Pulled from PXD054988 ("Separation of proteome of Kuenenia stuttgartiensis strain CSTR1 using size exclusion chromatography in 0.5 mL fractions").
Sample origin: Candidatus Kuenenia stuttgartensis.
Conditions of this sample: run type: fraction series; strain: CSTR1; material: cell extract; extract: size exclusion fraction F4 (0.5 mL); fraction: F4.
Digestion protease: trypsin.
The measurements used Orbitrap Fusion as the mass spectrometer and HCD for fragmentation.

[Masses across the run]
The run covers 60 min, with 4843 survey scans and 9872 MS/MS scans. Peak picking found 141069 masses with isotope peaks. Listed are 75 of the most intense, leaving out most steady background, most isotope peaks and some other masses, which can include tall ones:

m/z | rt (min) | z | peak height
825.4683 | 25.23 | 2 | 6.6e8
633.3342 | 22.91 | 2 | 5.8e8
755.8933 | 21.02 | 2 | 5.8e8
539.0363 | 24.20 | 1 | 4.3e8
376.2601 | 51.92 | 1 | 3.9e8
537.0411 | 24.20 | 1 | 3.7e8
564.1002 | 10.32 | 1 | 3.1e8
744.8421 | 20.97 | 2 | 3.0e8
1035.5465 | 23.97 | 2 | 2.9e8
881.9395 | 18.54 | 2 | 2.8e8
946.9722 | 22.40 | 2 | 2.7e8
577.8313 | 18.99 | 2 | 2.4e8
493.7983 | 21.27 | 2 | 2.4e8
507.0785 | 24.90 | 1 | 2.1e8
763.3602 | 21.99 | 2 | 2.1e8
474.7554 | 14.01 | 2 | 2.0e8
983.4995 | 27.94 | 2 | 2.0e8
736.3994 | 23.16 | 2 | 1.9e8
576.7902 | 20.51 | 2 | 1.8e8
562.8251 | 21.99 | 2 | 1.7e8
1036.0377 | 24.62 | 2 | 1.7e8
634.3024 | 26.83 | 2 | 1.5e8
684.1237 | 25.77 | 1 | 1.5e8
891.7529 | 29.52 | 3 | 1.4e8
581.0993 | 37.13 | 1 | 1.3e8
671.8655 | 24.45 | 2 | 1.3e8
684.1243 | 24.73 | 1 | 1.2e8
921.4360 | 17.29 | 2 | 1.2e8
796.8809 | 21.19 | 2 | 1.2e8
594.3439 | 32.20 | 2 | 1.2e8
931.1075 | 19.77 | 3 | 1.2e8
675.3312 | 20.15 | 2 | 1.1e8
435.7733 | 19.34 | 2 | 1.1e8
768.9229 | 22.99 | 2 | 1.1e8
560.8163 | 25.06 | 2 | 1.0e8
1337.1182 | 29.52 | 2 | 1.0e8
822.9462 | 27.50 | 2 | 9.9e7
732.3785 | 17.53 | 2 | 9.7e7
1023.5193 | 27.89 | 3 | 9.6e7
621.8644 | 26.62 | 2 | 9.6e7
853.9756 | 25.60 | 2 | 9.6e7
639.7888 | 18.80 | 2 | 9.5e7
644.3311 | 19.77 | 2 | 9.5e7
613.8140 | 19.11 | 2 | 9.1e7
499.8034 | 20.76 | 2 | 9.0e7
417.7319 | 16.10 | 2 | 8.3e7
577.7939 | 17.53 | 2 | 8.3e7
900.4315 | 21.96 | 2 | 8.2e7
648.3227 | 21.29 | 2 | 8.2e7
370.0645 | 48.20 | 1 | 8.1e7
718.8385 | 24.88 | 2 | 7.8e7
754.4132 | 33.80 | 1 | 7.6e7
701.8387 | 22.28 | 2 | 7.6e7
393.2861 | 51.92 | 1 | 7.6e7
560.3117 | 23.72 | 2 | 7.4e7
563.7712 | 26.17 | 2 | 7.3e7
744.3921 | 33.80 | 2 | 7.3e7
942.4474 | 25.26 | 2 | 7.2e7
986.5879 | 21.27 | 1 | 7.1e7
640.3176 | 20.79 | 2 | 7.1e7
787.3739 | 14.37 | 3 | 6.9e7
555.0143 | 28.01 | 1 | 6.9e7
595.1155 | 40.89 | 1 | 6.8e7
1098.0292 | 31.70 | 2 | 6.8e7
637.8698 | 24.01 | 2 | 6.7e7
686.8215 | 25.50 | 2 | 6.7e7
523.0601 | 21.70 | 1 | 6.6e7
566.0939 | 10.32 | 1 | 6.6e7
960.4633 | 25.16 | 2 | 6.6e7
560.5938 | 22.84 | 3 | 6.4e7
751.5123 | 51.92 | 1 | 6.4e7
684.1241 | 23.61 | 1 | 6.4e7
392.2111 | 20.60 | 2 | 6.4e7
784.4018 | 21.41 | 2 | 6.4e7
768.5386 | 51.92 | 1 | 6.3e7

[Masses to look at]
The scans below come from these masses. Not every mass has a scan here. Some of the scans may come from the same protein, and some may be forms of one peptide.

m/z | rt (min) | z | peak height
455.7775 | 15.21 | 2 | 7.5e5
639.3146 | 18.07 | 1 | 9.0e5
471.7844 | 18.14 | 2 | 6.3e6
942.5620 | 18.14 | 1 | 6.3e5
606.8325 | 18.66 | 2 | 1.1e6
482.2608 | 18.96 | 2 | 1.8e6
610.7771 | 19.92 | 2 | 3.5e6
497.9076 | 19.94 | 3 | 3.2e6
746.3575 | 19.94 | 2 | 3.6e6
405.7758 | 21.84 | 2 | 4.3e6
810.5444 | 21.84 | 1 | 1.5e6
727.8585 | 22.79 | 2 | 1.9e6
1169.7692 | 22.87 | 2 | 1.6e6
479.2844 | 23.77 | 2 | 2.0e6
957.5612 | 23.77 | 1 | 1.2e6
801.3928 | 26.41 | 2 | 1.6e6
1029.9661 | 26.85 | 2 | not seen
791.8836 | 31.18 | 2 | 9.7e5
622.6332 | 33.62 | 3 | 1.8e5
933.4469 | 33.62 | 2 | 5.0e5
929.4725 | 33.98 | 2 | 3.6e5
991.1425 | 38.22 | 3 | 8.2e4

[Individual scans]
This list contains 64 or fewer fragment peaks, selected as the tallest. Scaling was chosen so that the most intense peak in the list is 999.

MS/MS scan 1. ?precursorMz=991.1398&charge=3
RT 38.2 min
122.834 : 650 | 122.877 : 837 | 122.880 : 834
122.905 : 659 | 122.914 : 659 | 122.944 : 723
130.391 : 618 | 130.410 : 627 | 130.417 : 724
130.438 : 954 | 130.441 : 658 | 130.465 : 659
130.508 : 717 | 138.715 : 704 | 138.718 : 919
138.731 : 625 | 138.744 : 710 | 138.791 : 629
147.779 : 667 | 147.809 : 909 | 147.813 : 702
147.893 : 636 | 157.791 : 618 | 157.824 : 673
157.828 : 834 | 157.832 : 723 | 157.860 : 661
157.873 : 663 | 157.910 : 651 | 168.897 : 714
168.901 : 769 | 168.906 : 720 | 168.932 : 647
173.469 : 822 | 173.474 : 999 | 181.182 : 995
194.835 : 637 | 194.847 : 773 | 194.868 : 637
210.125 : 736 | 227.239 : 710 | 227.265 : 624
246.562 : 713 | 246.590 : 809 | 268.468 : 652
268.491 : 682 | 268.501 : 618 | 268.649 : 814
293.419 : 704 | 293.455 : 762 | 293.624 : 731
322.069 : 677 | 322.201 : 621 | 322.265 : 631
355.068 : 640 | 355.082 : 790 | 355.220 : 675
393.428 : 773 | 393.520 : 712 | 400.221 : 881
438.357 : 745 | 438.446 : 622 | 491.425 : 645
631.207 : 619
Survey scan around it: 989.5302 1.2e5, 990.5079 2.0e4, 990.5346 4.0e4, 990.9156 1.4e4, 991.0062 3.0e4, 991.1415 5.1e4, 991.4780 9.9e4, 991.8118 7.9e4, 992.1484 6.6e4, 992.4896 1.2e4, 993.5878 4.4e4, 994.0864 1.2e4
Candidate: unidentified

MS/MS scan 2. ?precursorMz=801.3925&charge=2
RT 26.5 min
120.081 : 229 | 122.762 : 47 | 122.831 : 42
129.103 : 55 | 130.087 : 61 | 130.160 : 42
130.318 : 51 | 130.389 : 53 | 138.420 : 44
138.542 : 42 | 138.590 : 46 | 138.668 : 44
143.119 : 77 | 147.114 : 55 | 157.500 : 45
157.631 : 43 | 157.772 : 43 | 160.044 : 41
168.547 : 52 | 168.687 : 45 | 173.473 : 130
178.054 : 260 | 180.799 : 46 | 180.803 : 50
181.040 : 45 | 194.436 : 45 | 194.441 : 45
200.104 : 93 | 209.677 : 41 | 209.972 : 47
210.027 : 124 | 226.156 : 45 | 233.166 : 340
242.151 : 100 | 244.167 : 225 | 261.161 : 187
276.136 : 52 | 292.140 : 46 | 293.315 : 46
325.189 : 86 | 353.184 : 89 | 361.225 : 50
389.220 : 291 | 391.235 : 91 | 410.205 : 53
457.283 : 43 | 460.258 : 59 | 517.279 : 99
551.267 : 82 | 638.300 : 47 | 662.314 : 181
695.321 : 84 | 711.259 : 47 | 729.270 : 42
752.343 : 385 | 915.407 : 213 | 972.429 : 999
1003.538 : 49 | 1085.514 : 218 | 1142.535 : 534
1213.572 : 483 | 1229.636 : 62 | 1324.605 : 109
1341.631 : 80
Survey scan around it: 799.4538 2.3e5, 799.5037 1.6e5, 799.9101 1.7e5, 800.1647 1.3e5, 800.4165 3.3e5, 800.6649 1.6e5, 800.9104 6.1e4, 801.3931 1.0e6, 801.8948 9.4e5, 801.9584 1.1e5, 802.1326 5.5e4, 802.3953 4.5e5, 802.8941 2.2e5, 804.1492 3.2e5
Candidate: FLQAGIGYGGSC(+57.02)FPK (99%)
From: UDP-glucose 6-dehydrogenase (tuaD, Q1Q302, Kuenenia stuttgartiensis)
Fragment annotation:
F immonium: 120.081
y1-H2O: 129.103
y1-NH3: 130.087
y1: 147.114
internal QA: 200.104
y2-H2O: 226.156
a2: 233.166
internal LQ: 242.151
y2: 244.167
b2: 261.161
a3: 361.225
b3: 389.220
y3: 391.235
b4: 460.258
b5: 517.279
y4: 551.267
y5: 638.300
y13-H2O(2+): 662.314
y6: 695.321
y7: 752.343
y8: 915.407
y9: 972.429
y10: 1085.514
y11: 1142.535
y12: 1213.572
y13-NH3: 1324.605
y13: 1341.631

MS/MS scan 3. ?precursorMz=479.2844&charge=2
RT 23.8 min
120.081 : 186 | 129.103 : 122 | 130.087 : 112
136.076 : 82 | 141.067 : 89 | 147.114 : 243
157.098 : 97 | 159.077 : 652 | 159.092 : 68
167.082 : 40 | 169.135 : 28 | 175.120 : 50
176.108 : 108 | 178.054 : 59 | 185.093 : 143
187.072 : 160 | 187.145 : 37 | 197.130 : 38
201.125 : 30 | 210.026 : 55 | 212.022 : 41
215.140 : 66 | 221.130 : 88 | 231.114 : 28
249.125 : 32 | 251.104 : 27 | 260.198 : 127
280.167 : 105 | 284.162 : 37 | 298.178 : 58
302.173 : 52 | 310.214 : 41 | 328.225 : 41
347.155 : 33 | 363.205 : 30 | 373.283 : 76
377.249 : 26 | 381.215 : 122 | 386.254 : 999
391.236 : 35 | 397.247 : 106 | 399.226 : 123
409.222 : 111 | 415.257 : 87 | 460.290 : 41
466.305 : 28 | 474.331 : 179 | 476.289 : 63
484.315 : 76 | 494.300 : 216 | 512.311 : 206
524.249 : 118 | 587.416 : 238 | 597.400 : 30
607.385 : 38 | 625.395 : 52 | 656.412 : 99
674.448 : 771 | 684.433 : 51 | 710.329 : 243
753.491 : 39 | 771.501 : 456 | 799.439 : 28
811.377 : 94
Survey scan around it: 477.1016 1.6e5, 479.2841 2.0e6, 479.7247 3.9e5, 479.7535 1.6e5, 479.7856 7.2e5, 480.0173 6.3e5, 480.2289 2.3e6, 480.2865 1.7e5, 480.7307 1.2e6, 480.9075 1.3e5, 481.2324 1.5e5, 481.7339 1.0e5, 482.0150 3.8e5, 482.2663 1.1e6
Candidate: DAPSITLIK (99%)
From: UDP-glucose 6-dehydrogenase (tuaD, Q1Q302, Kuenenia stuttgartiensis)
Fragment annotation:
y1-H2O: 129.103
y1-NH3: 130.087
y1: 147.114
internal PS-CO: 157.098
a2: 159.077
internal PS-H2O: 167.082
internal PS: 185.093
b2: 187.072
internal IT-CO: 187.145
internal IT-H2O: 197.130
internal SI: 201.125
internal IT: 215.140
y2: 260.198
internal PSI-H2O: 280.167
internal SIT-H2O: 284.162
internal PSI: 298.178
internal SIT: 302.173
internal ITL-H2O: 310.214
internal ITL: 328.225
y3: 373.283
y7-H2O(2+): 377.249
y7(2+): 386.254
internal PSIT: 399.226
internal SITL: 415.257
y4: 474.331
internal PSITL: 512.311
y5: 587.416
internal PSITLI: 625.395
y6: 674.448
y7-H2O: 753.491
y7: 771.501

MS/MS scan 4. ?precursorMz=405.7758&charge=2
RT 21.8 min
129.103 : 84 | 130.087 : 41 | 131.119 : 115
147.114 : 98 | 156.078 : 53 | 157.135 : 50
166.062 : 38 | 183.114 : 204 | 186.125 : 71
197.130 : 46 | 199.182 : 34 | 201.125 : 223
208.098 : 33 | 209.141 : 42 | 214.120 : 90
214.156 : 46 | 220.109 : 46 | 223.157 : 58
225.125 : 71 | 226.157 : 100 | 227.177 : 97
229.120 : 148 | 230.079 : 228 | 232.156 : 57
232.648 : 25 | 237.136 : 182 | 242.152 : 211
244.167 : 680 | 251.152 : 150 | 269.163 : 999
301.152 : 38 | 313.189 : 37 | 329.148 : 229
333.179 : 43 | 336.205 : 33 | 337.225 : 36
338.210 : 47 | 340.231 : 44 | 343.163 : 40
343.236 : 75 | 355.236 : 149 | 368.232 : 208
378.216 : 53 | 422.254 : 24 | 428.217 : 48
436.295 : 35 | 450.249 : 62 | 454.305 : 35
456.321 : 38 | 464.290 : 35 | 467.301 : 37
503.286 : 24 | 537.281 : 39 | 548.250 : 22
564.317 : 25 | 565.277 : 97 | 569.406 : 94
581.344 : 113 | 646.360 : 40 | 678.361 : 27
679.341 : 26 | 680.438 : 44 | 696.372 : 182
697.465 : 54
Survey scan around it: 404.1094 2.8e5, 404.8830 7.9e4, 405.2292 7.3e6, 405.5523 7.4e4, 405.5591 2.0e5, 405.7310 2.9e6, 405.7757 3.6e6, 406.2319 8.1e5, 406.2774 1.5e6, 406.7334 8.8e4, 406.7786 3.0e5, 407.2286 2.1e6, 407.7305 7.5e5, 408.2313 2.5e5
Candidate: IQILVPK (99%)
From: UDP-glucose 6-dehydrogenase (tuaD, Q1Q302, Kuenenia stuttgartiensis)
Fragment annotation:
y1-H2O: 129.103
y1-NH3: 130.087
y1: 147.114
a2: 214.156
b2-NH3: 225.125
y2-H2O: 226.157
b2: 242.152
y2: 244.167
b3-H2O: 337.225
b3-NH3: 338.210
y3: 343.236
b3: 355.236
internal QILV: 454.305
y4: 456.321
y5: 569.406
y6-NH3: 680.438
y6: 697.465

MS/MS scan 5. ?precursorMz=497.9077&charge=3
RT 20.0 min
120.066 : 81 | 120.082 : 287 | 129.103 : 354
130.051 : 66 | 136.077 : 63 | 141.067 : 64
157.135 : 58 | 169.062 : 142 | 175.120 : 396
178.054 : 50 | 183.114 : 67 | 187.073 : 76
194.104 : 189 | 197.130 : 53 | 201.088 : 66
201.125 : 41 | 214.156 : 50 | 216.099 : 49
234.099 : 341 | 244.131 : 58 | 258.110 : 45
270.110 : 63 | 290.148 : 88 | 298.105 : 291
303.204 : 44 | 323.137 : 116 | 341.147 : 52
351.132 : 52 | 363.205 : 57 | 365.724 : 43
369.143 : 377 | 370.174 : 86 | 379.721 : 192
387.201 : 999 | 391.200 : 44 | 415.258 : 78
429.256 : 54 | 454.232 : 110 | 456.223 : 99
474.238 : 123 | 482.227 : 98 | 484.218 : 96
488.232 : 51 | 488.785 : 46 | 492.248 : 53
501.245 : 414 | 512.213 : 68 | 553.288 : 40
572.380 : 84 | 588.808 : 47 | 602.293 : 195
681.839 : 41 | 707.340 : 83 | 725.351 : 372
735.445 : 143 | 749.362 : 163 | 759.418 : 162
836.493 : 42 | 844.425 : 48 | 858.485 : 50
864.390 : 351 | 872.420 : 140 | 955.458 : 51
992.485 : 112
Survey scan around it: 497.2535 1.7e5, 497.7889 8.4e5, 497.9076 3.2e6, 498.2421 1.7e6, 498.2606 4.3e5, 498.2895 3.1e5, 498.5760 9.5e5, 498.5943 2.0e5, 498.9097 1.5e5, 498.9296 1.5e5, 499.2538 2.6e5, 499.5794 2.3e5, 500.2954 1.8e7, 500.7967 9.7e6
Candidate: EGEAIKDFTNPDR (99%)
From: UDP-glucose 6-dehydrogenase (tuaD, Q1Q302, Kuenenia stuttgartiensis)
Fragment annotation:
F immonium: 120.082
b2-H2O: 169.062
y1: 175.120
b2: 187.073
y3(2+): 194.104
internal EA: 201.088
internal TN: 216.099
internal KD: 244.131
internal GEA: 258.110
y2: 290.148
b3-H2O: 298.105
b4-H2O: 369.143
y3-NH3: 370.174
y3: 387.201
internal KDF: 391.200
b5-H2O: 482.227
y4-NH3: 484.218
y8-NH3(2+): 488.232
internal KDFT: 492.248
y4: 501.245
y9(2+): 553.288
y10(2+): 588.808
y5: 602.293
y12(2+): 681.839
b7-H2O: 725.351
y6: 749.362
y7: 864.390
b8-H2O: 872.420
y8: 992.485

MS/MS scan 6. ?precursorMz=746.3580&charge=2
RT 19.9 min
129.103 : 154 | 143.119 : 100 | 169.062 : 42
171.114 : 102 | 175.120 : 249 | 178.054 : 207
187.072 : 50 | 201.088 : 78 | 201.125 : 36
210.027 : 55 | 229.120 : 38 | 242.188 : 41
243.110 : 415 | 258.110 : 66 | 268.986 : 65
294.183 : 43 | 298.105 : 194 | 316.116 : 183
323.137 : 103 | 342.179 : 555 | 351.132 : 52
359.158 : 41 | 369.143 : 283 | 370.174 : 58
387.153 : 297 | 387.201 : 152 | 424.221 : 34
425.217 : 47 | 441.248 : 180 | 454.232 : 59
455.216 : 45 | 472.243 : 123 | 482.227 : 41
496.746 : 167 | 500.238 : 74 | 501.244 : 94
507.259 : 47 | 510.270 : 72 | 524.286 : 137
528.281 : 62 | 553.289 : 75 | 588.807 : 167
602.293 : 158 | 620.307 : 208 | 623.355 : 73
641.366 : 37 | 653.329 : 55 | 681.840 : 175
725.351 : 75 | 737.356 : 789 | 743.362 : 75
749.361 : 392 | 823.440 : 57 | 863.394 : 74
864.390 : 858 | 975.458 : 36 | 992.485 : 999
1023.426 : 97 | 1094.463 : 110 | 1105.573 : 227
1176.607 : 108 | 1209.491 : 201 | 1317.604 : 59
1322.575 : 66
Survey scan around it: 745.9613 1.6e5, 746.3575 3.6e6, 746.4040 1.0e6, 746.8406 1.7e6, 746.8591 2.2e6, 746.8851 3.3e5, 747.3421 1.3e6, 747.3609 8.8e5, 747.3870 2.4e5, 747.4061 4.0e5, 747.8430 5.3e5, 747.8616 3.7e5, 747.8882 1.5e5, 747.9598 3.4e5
Same neutral mass as scan 5, in a different charge state and at about the same time. The peaks in common include scan 5's y4, y5, y6, y7, y8, y9(2+), y10(2+) and y12(2+).
Candidate: EGEAIKDFTNPDR (99%)
From: UDP-glucose 6-dehydrogenase (tuaD, Q1Q302, Kuenenia stuttgartiensis)
Fragment annotation:
b2-H2O: 169.062
y1: 175.120
b2: 187.072
internal EA: 201.088
internal IK: 242.188
internal GEA: 258.110
b3-H2O: 298.105
b3: 316.116
a4: 359.158
b4-H2O: 369.143
y3-NH3: 370.174
b4: 387.153
y3: 387.201
a5: 472.243
b5-H2O: 482.227
y8(2+): 496.746
b5: 500.238
y4: 501.244
y9(2+): 553.289
y10(2+): 588.807
y5: 602.293
y11(2+): 653.329
y12(2+): 681.840
b7-H2O: 725.351
p-H2O(2+): 737.356
b7: 743.362
y6: 749.361
y7: 864.390
y8-NH3: 975.458
y8: 992.485
y9: 1105.573
y10: 1176.607
b12: 1317.604

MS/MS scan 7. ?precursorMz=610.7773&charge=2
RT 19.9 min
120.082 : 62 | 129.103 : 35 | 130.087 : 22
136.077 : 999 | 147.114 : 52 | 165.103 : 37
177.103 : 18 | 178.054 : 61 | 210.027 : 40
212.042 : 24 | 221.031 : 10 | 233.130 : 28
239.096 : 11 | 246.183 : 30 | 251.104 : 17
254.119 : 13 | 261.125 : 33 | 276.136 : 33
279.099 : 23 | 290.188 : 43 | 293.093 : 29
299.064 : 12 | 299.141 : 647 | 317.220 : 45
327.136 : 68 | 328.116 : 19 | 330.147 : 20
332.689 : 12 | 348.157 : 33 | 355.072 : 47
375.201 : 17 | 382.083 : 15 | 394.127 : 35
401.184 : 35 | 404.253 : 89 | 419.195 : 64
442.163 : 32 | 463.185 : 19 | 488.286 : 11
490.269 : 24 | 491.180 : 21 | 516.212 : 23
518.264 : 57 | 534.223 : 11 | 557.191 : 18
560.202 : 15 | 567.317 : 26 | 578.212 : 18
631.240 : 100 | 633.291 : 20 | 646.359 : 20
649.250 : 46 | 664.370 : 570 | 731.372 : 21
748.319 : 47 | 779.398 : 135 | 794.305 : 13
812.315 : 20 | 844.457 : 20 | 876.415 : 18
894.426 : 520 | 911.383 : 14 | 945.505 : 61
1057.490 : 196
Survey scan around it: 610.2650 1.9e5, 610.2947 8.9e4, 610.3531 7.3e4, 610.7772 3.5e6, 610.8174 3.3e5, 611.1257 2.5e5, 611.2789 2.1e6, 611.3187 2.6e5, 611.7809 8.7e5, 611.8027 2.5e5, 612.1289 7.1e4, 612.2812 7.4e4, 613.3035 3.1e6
Candidate: YYDDPYSAVK (99%)
From: UDP-glucose 6-dehydrogenase (tuaD, Q1Q302, Kuenenia stuttgartiensis)
Fragment annotation:
y1-H2O: 129.103
y1-NH3: 130.087
Y immonium: 136.077
y1: 147.114
internal PY-CO: 233.130
y2: 246.183
internal YS: 251.104
internal PY: 261.125
internal YD: 279.099
a2: 299.141
y3: 317.220
b2: 327.136
internal DDP: 328.116
internal PYS-H2O: 330.147
y6(2+): 332.689
internal PYS: 348.157
internal YDD: 394.127
y4: 404.253
internal PYSA: 419.195
b3: 442.163
internal DPYS: 463.185
internal YDDP: 491.180
internal PYSAV: 518.264
b4: 557.191
y5: 567.317
y6-H2O: 646.359
y6: 664.370
y7: 779.398
y8-H2O: 876.415
y8: 894.426
y9: 1057.490

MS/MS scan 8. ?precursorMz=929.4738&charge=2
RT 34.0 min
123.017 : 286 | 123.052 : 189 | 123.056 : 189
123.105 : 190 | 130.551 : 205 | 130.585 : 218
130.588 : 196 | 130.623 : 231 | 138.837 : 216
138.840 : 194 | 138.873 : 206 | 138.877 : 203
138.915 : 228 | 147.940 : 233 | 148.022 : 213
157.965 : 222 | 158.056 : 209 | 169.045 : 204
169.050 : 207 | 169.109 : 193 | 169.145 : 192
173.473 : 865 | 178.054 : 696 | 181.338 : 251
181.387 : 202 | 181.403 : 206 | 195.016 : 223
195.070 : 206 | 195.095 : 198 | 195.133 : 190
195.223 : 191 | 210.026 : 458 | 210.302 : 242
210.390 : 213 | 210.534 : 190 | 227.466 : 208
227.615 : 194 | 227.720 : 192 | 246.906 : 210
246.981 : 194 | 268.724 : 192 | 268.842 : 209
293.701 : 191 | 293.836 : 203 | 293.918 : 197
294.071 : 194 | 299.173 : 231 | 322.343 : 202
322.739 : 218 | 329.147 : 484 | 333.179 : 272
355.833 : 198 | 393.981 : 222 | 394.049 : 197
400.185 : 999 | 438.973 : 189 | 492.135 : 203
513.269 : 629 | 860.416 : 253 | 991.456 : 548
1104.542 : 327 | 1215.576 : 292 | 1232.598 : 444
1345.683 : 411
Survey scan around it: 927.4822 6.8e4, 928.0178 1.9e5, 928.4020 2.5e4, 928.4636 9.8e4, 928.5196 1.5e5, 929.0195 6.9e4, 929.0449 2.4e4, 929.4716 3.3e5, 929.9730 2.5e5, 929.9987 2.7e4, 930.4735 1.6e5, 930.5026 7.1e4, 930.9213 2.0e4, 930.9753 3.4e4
Candidate: DVNALIQIMNENGIDAK (99%)
From: UDP-glucose 6-dehydrogenase (tuaD, Q1Q302, Kuenenia stuttgartiensis)
Fragment annotation:
internal NAL: 299.173
b3: 329.147
y3: 333.179
b4: 400.185
b5: 513.269
y8: 860.416
y9: 991.456
y10: 1104.542
y11-NH3: 1215.576
y11: 1232.598
y12: 1345.683

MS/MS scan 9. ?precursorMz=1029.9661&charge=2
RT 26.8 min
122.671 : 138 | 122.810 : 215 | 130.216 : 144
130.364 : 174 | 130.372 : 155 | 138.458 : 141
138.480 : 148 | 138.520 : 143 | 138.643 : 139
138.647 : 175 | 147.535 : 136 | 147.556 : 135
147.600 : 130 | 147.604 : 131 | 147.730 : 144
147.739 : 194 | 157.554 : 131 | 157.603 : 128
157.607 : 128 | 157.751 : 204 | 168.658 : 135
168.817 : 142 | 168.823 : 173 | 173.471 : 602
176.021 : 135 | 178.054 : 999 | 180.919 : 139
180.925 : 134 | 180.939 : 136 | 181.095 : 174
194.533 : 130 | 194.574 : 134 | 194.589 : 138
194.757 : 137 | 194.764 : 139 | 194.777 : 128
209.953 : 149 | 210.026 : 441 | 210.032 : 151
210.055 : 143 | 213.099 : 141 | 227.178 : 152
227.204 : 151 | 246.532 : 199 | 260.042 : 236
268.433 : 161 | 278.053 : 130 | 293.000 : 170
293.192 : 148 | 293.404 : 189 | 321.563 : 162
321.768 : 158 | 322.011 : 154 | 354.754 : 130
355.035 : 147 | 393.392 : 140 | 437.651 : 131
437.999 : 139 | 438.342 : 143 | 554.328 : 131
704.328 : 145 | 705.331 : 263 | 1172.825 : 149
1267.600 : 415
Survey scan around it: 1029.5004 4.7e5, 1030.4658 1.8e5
Candidate: no reliable match

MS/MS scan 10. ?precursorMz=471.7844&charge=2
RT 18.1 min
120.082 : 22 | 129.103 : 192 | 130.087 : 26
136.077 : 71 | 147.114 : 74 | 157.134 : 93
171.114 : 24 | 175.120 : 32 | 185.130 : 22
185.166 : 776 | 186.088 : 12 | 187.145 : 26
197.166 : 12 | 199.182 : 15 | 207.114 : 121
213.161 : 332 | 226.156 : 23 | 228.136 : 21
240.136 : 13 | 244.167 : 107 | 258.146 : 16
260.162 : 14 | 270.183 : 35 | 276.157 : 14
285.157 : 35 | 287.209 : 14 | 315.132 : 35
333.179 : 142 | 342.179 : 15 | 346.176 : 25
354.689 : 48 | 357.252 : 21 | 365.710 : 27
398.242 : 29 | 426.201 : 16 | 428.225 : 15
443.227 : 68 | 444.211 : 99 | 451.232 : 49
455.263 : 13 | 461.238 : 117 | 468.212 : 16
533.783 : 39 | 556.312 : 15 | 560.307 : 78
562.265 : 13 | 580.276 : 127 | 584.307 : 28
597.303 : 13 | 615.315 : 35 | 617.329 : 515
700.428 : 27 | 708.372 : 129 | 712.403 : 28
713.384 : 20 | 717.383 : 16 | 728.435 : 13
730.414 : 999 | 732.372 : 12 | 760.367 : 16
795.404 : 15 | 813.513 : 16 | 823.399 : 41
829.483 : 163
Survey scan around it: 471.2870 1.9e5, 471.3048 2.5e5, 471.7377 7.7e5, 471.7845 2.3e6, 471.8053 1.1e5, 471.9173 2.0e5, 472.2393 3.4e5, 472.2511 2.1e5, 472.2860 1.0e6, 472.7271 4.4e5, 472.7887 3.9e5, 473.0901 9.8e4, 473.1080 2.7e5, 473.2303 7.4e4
Candidate: IVIGVQGEK (99%)
From: UDP-glucose 6-dehydrogenase (tuaD, Q1Q302, Kuenenia stuttgartiensis)
Fragment annotation:
y1-H2O: 129.103
y1-NH3: 130.087
y1: 147.114
internal IG: 171.114
a2: 185.166
internal QG: 186.088
b2: 213.161
internal VQ: 228.136
y2-H2O: 258.146
internal VIG: 270.183
y2: 276.157
internal GVQ: 285.157
internal QGE: 315.132
y3: 333.179
internal GVQG: 342.179
y7(2+): 365.710
internal IGVQ: 398.242
y4-H2O: 443.227
y4-NH3: 444.211
y4: 461.238
y5: 560.307
y6: 617.329
y7-H2O: 712.403
y7-NH3: 713.384
y7: 730.414
y8: 829.483

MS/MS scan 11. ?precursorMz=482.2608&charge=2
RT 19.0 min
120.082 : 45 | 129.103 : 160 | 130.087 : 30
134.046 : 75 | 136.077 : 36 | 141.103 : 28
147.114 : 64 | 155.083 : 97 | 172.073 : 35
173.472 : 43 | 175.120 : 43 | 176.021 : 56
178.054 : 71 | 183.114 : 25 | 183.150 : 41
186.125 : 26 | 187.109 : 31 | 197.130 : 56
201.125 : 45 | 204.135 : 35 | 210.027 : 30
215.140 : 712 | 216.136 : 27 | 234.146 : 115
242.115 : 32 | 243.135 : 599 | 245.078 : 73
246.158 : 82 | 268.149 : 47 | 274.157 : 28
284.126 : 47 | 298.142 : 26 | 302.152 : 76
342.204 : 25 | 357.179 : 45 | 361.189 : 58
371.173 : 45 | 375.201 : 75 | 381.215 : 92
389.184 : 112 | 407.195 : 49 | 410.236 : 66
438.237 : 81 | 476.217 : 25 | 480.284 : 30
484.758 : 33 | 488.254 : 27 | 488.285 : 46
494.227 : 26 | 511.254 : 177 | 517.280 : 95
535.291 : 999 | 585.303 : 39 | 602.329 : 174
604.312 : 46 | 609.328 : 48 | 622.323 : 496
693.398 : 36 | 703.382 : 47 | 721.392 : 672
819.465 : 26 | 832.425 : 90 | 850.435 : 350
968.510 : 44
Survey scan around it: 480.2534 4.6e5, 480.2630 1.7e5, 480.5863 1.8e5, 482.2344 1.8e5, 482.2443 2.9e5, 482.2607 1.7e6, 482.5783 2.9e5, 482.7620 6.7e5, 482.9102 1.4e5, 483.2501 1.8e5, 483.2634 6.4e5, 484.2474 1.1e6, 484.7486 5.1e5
Candidate: IEVSPGFSK (99%)
From: Large ribosomal subunit protein bL35 (rpmI, Q1Q3Z9, Kuenenia stuttgartiensis)
Fragment annotation:
F immonium: 120.082
y1-H2O: 129.103
y1-NH3: 130.087
y1: 147.114
internal PG: 155.083
internal VS: 187.109
a2: 215.140
y2-H2O: 216.136
y2: 234.146
internal SPG: 242.115
b2: 243.135
y5(2+): 268.149
internal PGF: 302.152
b3: 342.204
y3: 381.215
internal SPGF: 389.184
y4: 438.237
y5-H2O: 517.280
y5: 535.291
y6-H2O: 604.312
y6: 622.323
y7-H2O: 703.382
y7: 721.392
y8-H2O: 832.425
y8: 850.435

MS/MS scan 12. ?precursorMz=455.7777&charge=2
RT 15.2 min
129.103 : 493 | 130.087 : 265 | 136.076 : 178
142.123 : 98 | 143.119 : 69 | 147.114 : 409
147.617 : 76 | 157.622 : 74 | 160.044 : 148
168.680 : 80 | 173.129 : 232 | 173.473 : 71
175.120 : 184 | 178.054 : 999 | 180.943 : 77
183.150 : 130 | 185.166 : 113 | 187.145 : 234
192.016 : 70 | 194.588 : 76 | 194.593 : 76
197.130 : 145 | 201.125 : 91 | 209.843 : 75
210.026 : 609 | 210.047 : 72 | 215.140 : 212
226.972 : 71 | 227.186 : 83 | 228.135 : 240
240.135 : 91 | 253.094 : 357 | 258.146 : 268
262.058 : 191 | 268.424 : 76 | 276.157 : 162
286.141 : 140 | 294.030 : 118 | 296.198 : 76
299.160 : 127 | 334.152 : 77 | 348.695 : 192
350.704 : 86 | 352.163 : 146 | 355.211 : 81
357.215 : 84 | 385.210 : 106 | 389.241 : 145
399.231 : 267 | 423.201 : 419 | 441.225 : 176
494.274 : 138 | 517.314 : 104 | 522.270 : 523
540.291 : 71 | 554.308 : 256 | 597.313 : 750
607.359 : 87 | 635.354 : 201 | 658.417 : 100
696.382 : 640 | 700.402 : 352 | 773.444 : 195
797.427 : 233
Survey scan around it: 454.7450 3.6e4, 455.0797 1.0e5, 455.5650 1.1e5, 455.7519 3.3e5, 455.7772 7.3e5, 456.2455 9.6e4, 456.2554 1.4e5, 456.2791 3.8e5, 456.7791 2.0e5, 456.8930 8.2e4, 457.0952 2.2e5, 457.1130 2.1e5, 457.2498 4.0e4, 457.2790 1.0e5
Candidate: unidentified

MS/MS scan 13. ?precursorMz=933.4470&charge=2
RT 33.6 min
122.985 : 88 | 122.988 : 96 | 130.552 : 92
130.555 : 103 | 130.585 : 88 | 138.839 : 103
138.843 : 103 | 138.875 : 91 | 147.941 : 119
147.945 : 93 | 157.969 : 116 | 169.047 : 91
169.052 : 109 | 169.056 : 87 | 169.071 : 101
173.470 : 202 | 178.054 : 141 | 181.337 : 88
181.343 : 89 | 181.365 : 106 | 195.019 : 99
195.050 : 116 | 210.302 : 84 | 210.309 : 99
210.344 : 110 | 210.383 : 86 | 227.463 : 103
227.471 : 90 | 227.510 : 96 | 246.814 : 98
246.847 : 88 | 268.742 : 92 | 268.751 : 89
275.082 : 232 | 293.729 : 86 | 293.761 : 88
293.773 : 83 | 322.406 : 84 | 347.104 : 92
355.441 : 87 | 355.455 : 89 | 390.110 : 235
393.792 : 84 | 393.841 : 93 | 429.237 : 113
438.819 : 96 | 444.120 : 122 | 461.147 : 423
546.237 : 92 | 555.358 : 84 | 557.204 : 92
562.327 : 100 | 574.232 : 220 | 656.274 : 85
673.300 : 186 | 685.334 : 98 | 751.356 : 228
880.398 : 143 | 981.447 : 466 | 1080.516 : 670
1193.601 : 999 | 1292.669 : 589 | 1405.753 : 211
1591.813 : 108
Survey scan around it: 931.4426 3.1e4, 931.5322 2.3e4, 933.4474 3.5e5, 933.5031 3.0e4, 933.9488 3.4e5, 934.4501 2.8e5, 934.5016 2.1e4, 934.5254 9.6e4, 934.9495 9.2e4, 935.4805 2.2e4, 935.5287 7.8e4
Candidate: NC(+57.02)DALVIVTEWNEFR (99%)
From: UDP-glucose 6-dehydrogenase (tuaD, Q1Q302, Kuenenia stuttgartiensis)
Fragment annotation:
b2: 275.082
internal C(+57.02)DA: 347.104
b3: 390.110
b4-NH3: 444.120
b4: 461.147
a5: 546.237
b5-NH3: 557.204
b5: 574.232
b6-NH3: 656.274
b6: 673.300
y5: 751.356
y6: 880.398
y7: 981.447
y8: 1080.516
y9: 1193.601
y10: 1292.669
y11: 1405.753
y13: 1591.813

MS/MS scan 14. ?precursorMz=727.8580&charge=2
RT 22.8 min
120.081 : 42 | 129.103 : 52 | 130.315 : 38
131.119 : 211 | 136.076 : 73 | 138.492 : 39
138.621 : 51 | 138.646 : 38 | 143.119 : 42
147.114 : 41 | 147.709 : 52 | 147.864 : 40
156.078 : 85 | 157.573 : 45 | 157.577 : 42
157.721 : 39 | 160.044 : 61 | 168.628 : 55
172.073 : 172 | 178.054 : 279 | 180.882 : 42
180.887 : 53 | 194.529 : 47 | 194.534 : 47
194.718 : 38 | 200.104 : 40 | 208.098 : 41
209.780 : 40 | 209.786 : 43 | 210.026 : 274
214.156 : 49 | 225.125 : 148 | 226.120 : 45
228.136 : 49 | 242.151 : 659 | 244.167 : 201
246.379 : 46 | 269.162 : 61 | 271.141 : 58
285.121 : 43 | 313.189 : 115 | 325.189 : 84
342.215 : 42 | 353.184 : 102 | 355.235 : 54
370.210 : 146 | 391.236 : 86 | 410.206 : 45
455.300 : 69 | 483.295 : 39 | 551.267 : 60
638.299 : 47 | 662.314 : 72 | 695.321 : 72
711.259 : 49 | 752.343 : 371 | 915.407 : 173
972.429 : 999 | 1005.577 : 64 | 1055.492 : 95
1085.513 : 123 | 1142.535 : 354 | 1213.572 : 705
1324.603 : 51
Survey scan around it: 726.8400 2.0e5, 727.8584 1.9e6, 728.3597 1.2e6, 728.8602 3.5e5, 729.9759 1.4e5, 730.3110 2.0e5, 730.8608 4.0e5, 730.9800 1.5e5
Relative to scan 2, this peptide measures about 147.07 Da lighter. The peaks in common include that scan's y5, y6, y7, y8, y9, y10, y11 and y12. Moved by the same mass: that scan's b3 to 242.151 (b2 here), b4 to 313.189 (b3 here), b5 to 370.210 (b4 here).
Candidate: LQAGIGYGGSC(+57.02)FPK (99%)
From: UDP-glucose 6-dehydrogenase (tuaD, Q1Q302, Kuenenia stuttgartiensis)
Fragment annotation:
F immonium: 120.081
y1-H2O: 129.103
Y immonium: 136.076
y1: 147.114
internal QA: 200.104
a2: 214.156
b2-NH3: 225.125
internal GIG: 228.136
b2: 242.151
y2: 244.167
b3: 313.189
a4: 342.215
b4-NH3: 353.184
b4: 370.210
y3: 391.236
a5: 455.300
b5: 483.295
y4: 551.267
y5: 638.299
y13-H2O(2+): 662.314
y6: 695.321
y7: 752.343
y8: 915.407
y9: 972.429
y10: 1085.513
y11: 1142.535
y12: 1213.572
y13-NH3: 1324.603

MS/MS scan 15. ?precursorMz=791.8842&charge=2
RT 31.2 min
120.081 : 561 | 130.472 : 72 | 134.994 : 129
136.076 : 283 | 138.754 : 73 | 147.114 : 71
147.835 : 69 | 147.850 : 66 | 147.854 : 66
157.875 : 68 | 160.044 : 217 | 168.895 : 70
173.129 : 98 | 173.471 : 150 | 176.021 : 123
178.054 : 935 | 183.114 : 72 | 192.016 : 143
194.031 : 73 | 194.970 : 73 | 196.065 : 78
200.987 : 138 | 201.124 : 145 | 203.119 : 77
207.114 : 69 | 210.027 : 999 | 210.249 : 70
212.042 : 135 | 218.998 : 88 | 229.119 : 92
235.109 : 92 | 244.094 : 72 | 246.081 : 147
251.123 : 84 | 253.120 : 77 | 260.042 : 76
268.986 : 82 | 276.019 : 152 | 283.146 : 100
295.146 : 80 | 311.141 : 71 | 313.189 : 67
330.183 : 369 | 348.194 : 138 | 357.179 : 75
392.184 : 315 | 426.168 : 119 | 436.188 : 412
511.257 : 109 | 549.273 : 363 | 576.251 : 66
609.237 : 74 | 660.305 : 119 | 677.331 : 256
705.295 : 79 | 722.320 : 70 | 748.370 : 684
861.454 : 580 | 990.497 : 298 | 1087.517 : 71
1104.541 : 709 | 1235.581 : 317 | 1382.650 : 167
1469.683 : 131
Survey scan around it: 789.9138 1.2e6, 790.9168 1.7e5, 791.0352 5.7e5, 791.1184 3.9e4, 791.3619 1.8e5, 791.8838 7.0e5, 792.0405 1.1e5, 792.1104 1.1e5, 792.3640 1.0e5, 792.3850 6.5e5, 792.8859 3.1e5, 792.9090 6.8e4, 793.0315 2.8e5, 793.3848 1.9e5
Candidate: ISFMNELAQLC(+57.02)EK (99%)
From: UDP-glucose 6-dehydrogenase (tuaD, Q1Q302, Kuenenia stuttgartiensis)
Fragment annotation:
F immonium: 120.081
y1: 147.114
a2: 173.129
b2-H2O: 183.114
b2: 201.124
internal SF-CO: 207.114
internal SF: 235.109
internal NE: 244.094
internal LAQ: 313.189
b3-H2O: 330.183
b3: 348.194
internal NEL: 357.179
y3: 436.188
y4: 549.273
b5-NH3: 576.251
y5-NH3: 660.305
y5: 677.331
b6-NH3: 705.295
b6: 722.320
y6: 748.370
y7: 861.454
y8: 990.497
y9-NH3: 1087.517
y9: 1104.541
y10: 1235.581
y11: 1382.650
y12: 1469.683

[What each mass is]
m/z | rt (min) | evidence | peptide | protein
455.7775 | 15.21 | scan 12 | no label | -
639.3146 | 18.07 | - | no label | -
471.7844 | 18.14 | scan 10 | IVIGVQGEK | tuaD
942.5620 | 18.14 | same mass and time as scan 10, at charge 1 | IVIGVQGEK | tuaD
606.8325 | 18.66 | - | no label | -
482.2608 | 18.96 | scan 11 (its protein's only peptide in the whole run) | IEVSPGFSK | rpmI (rests on one peptide)
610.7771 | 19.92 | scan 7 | YYDDPYSAVK | tuaD
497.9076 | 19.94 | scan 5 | EGEAIKDFTNPDR | tuaD
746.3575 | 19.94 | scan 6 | EGEAIKDFTNPDR | tuaD
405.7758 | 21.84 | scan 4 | IQILVPK | tuaD
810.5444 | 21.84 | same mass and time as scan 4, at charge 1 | IQILVPK | tuaD
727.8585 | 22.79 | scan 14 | LQAGIGYGGSC(+57.02)FPK | tuaD
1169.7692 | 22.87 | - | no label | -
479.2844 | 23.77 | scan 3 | DAPSITLIK | tuaD
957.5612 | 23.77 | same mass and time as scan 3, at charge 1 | DAPSITLIK | tuaD
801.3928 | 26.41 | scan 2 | FLQAGIGYGGSC(+57.02)FPK | tuaD
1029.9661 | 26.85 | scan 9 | no label | -
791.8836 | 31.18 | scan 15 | ISFMNELAQLC(+57.02)EK | tuaD
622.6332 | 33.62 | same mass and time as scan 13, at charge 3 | NC(+57.02)DALVIVTEWNEFR | tuaD
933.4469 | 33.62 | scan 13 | NC(+57.02)DALVIVTEWNEFR | tuaD
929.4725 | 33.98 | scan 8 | DVNALIQIMNENGIDAK | tuaD
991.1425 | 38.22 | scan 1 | no label | -

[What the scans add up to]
- Scans 2, 3, 4, 5, 6, 7, 8, 10, 13, 14 and 15: 10 peptides of UDP-glucose 6-dehydrogenase (tuaD, Q1Q302, Kuenenia stuttgartiensis). These scans cover residues 155-176, 218-230, 252-283, 303-309, 331-339 and 368-392 of its 432 residues.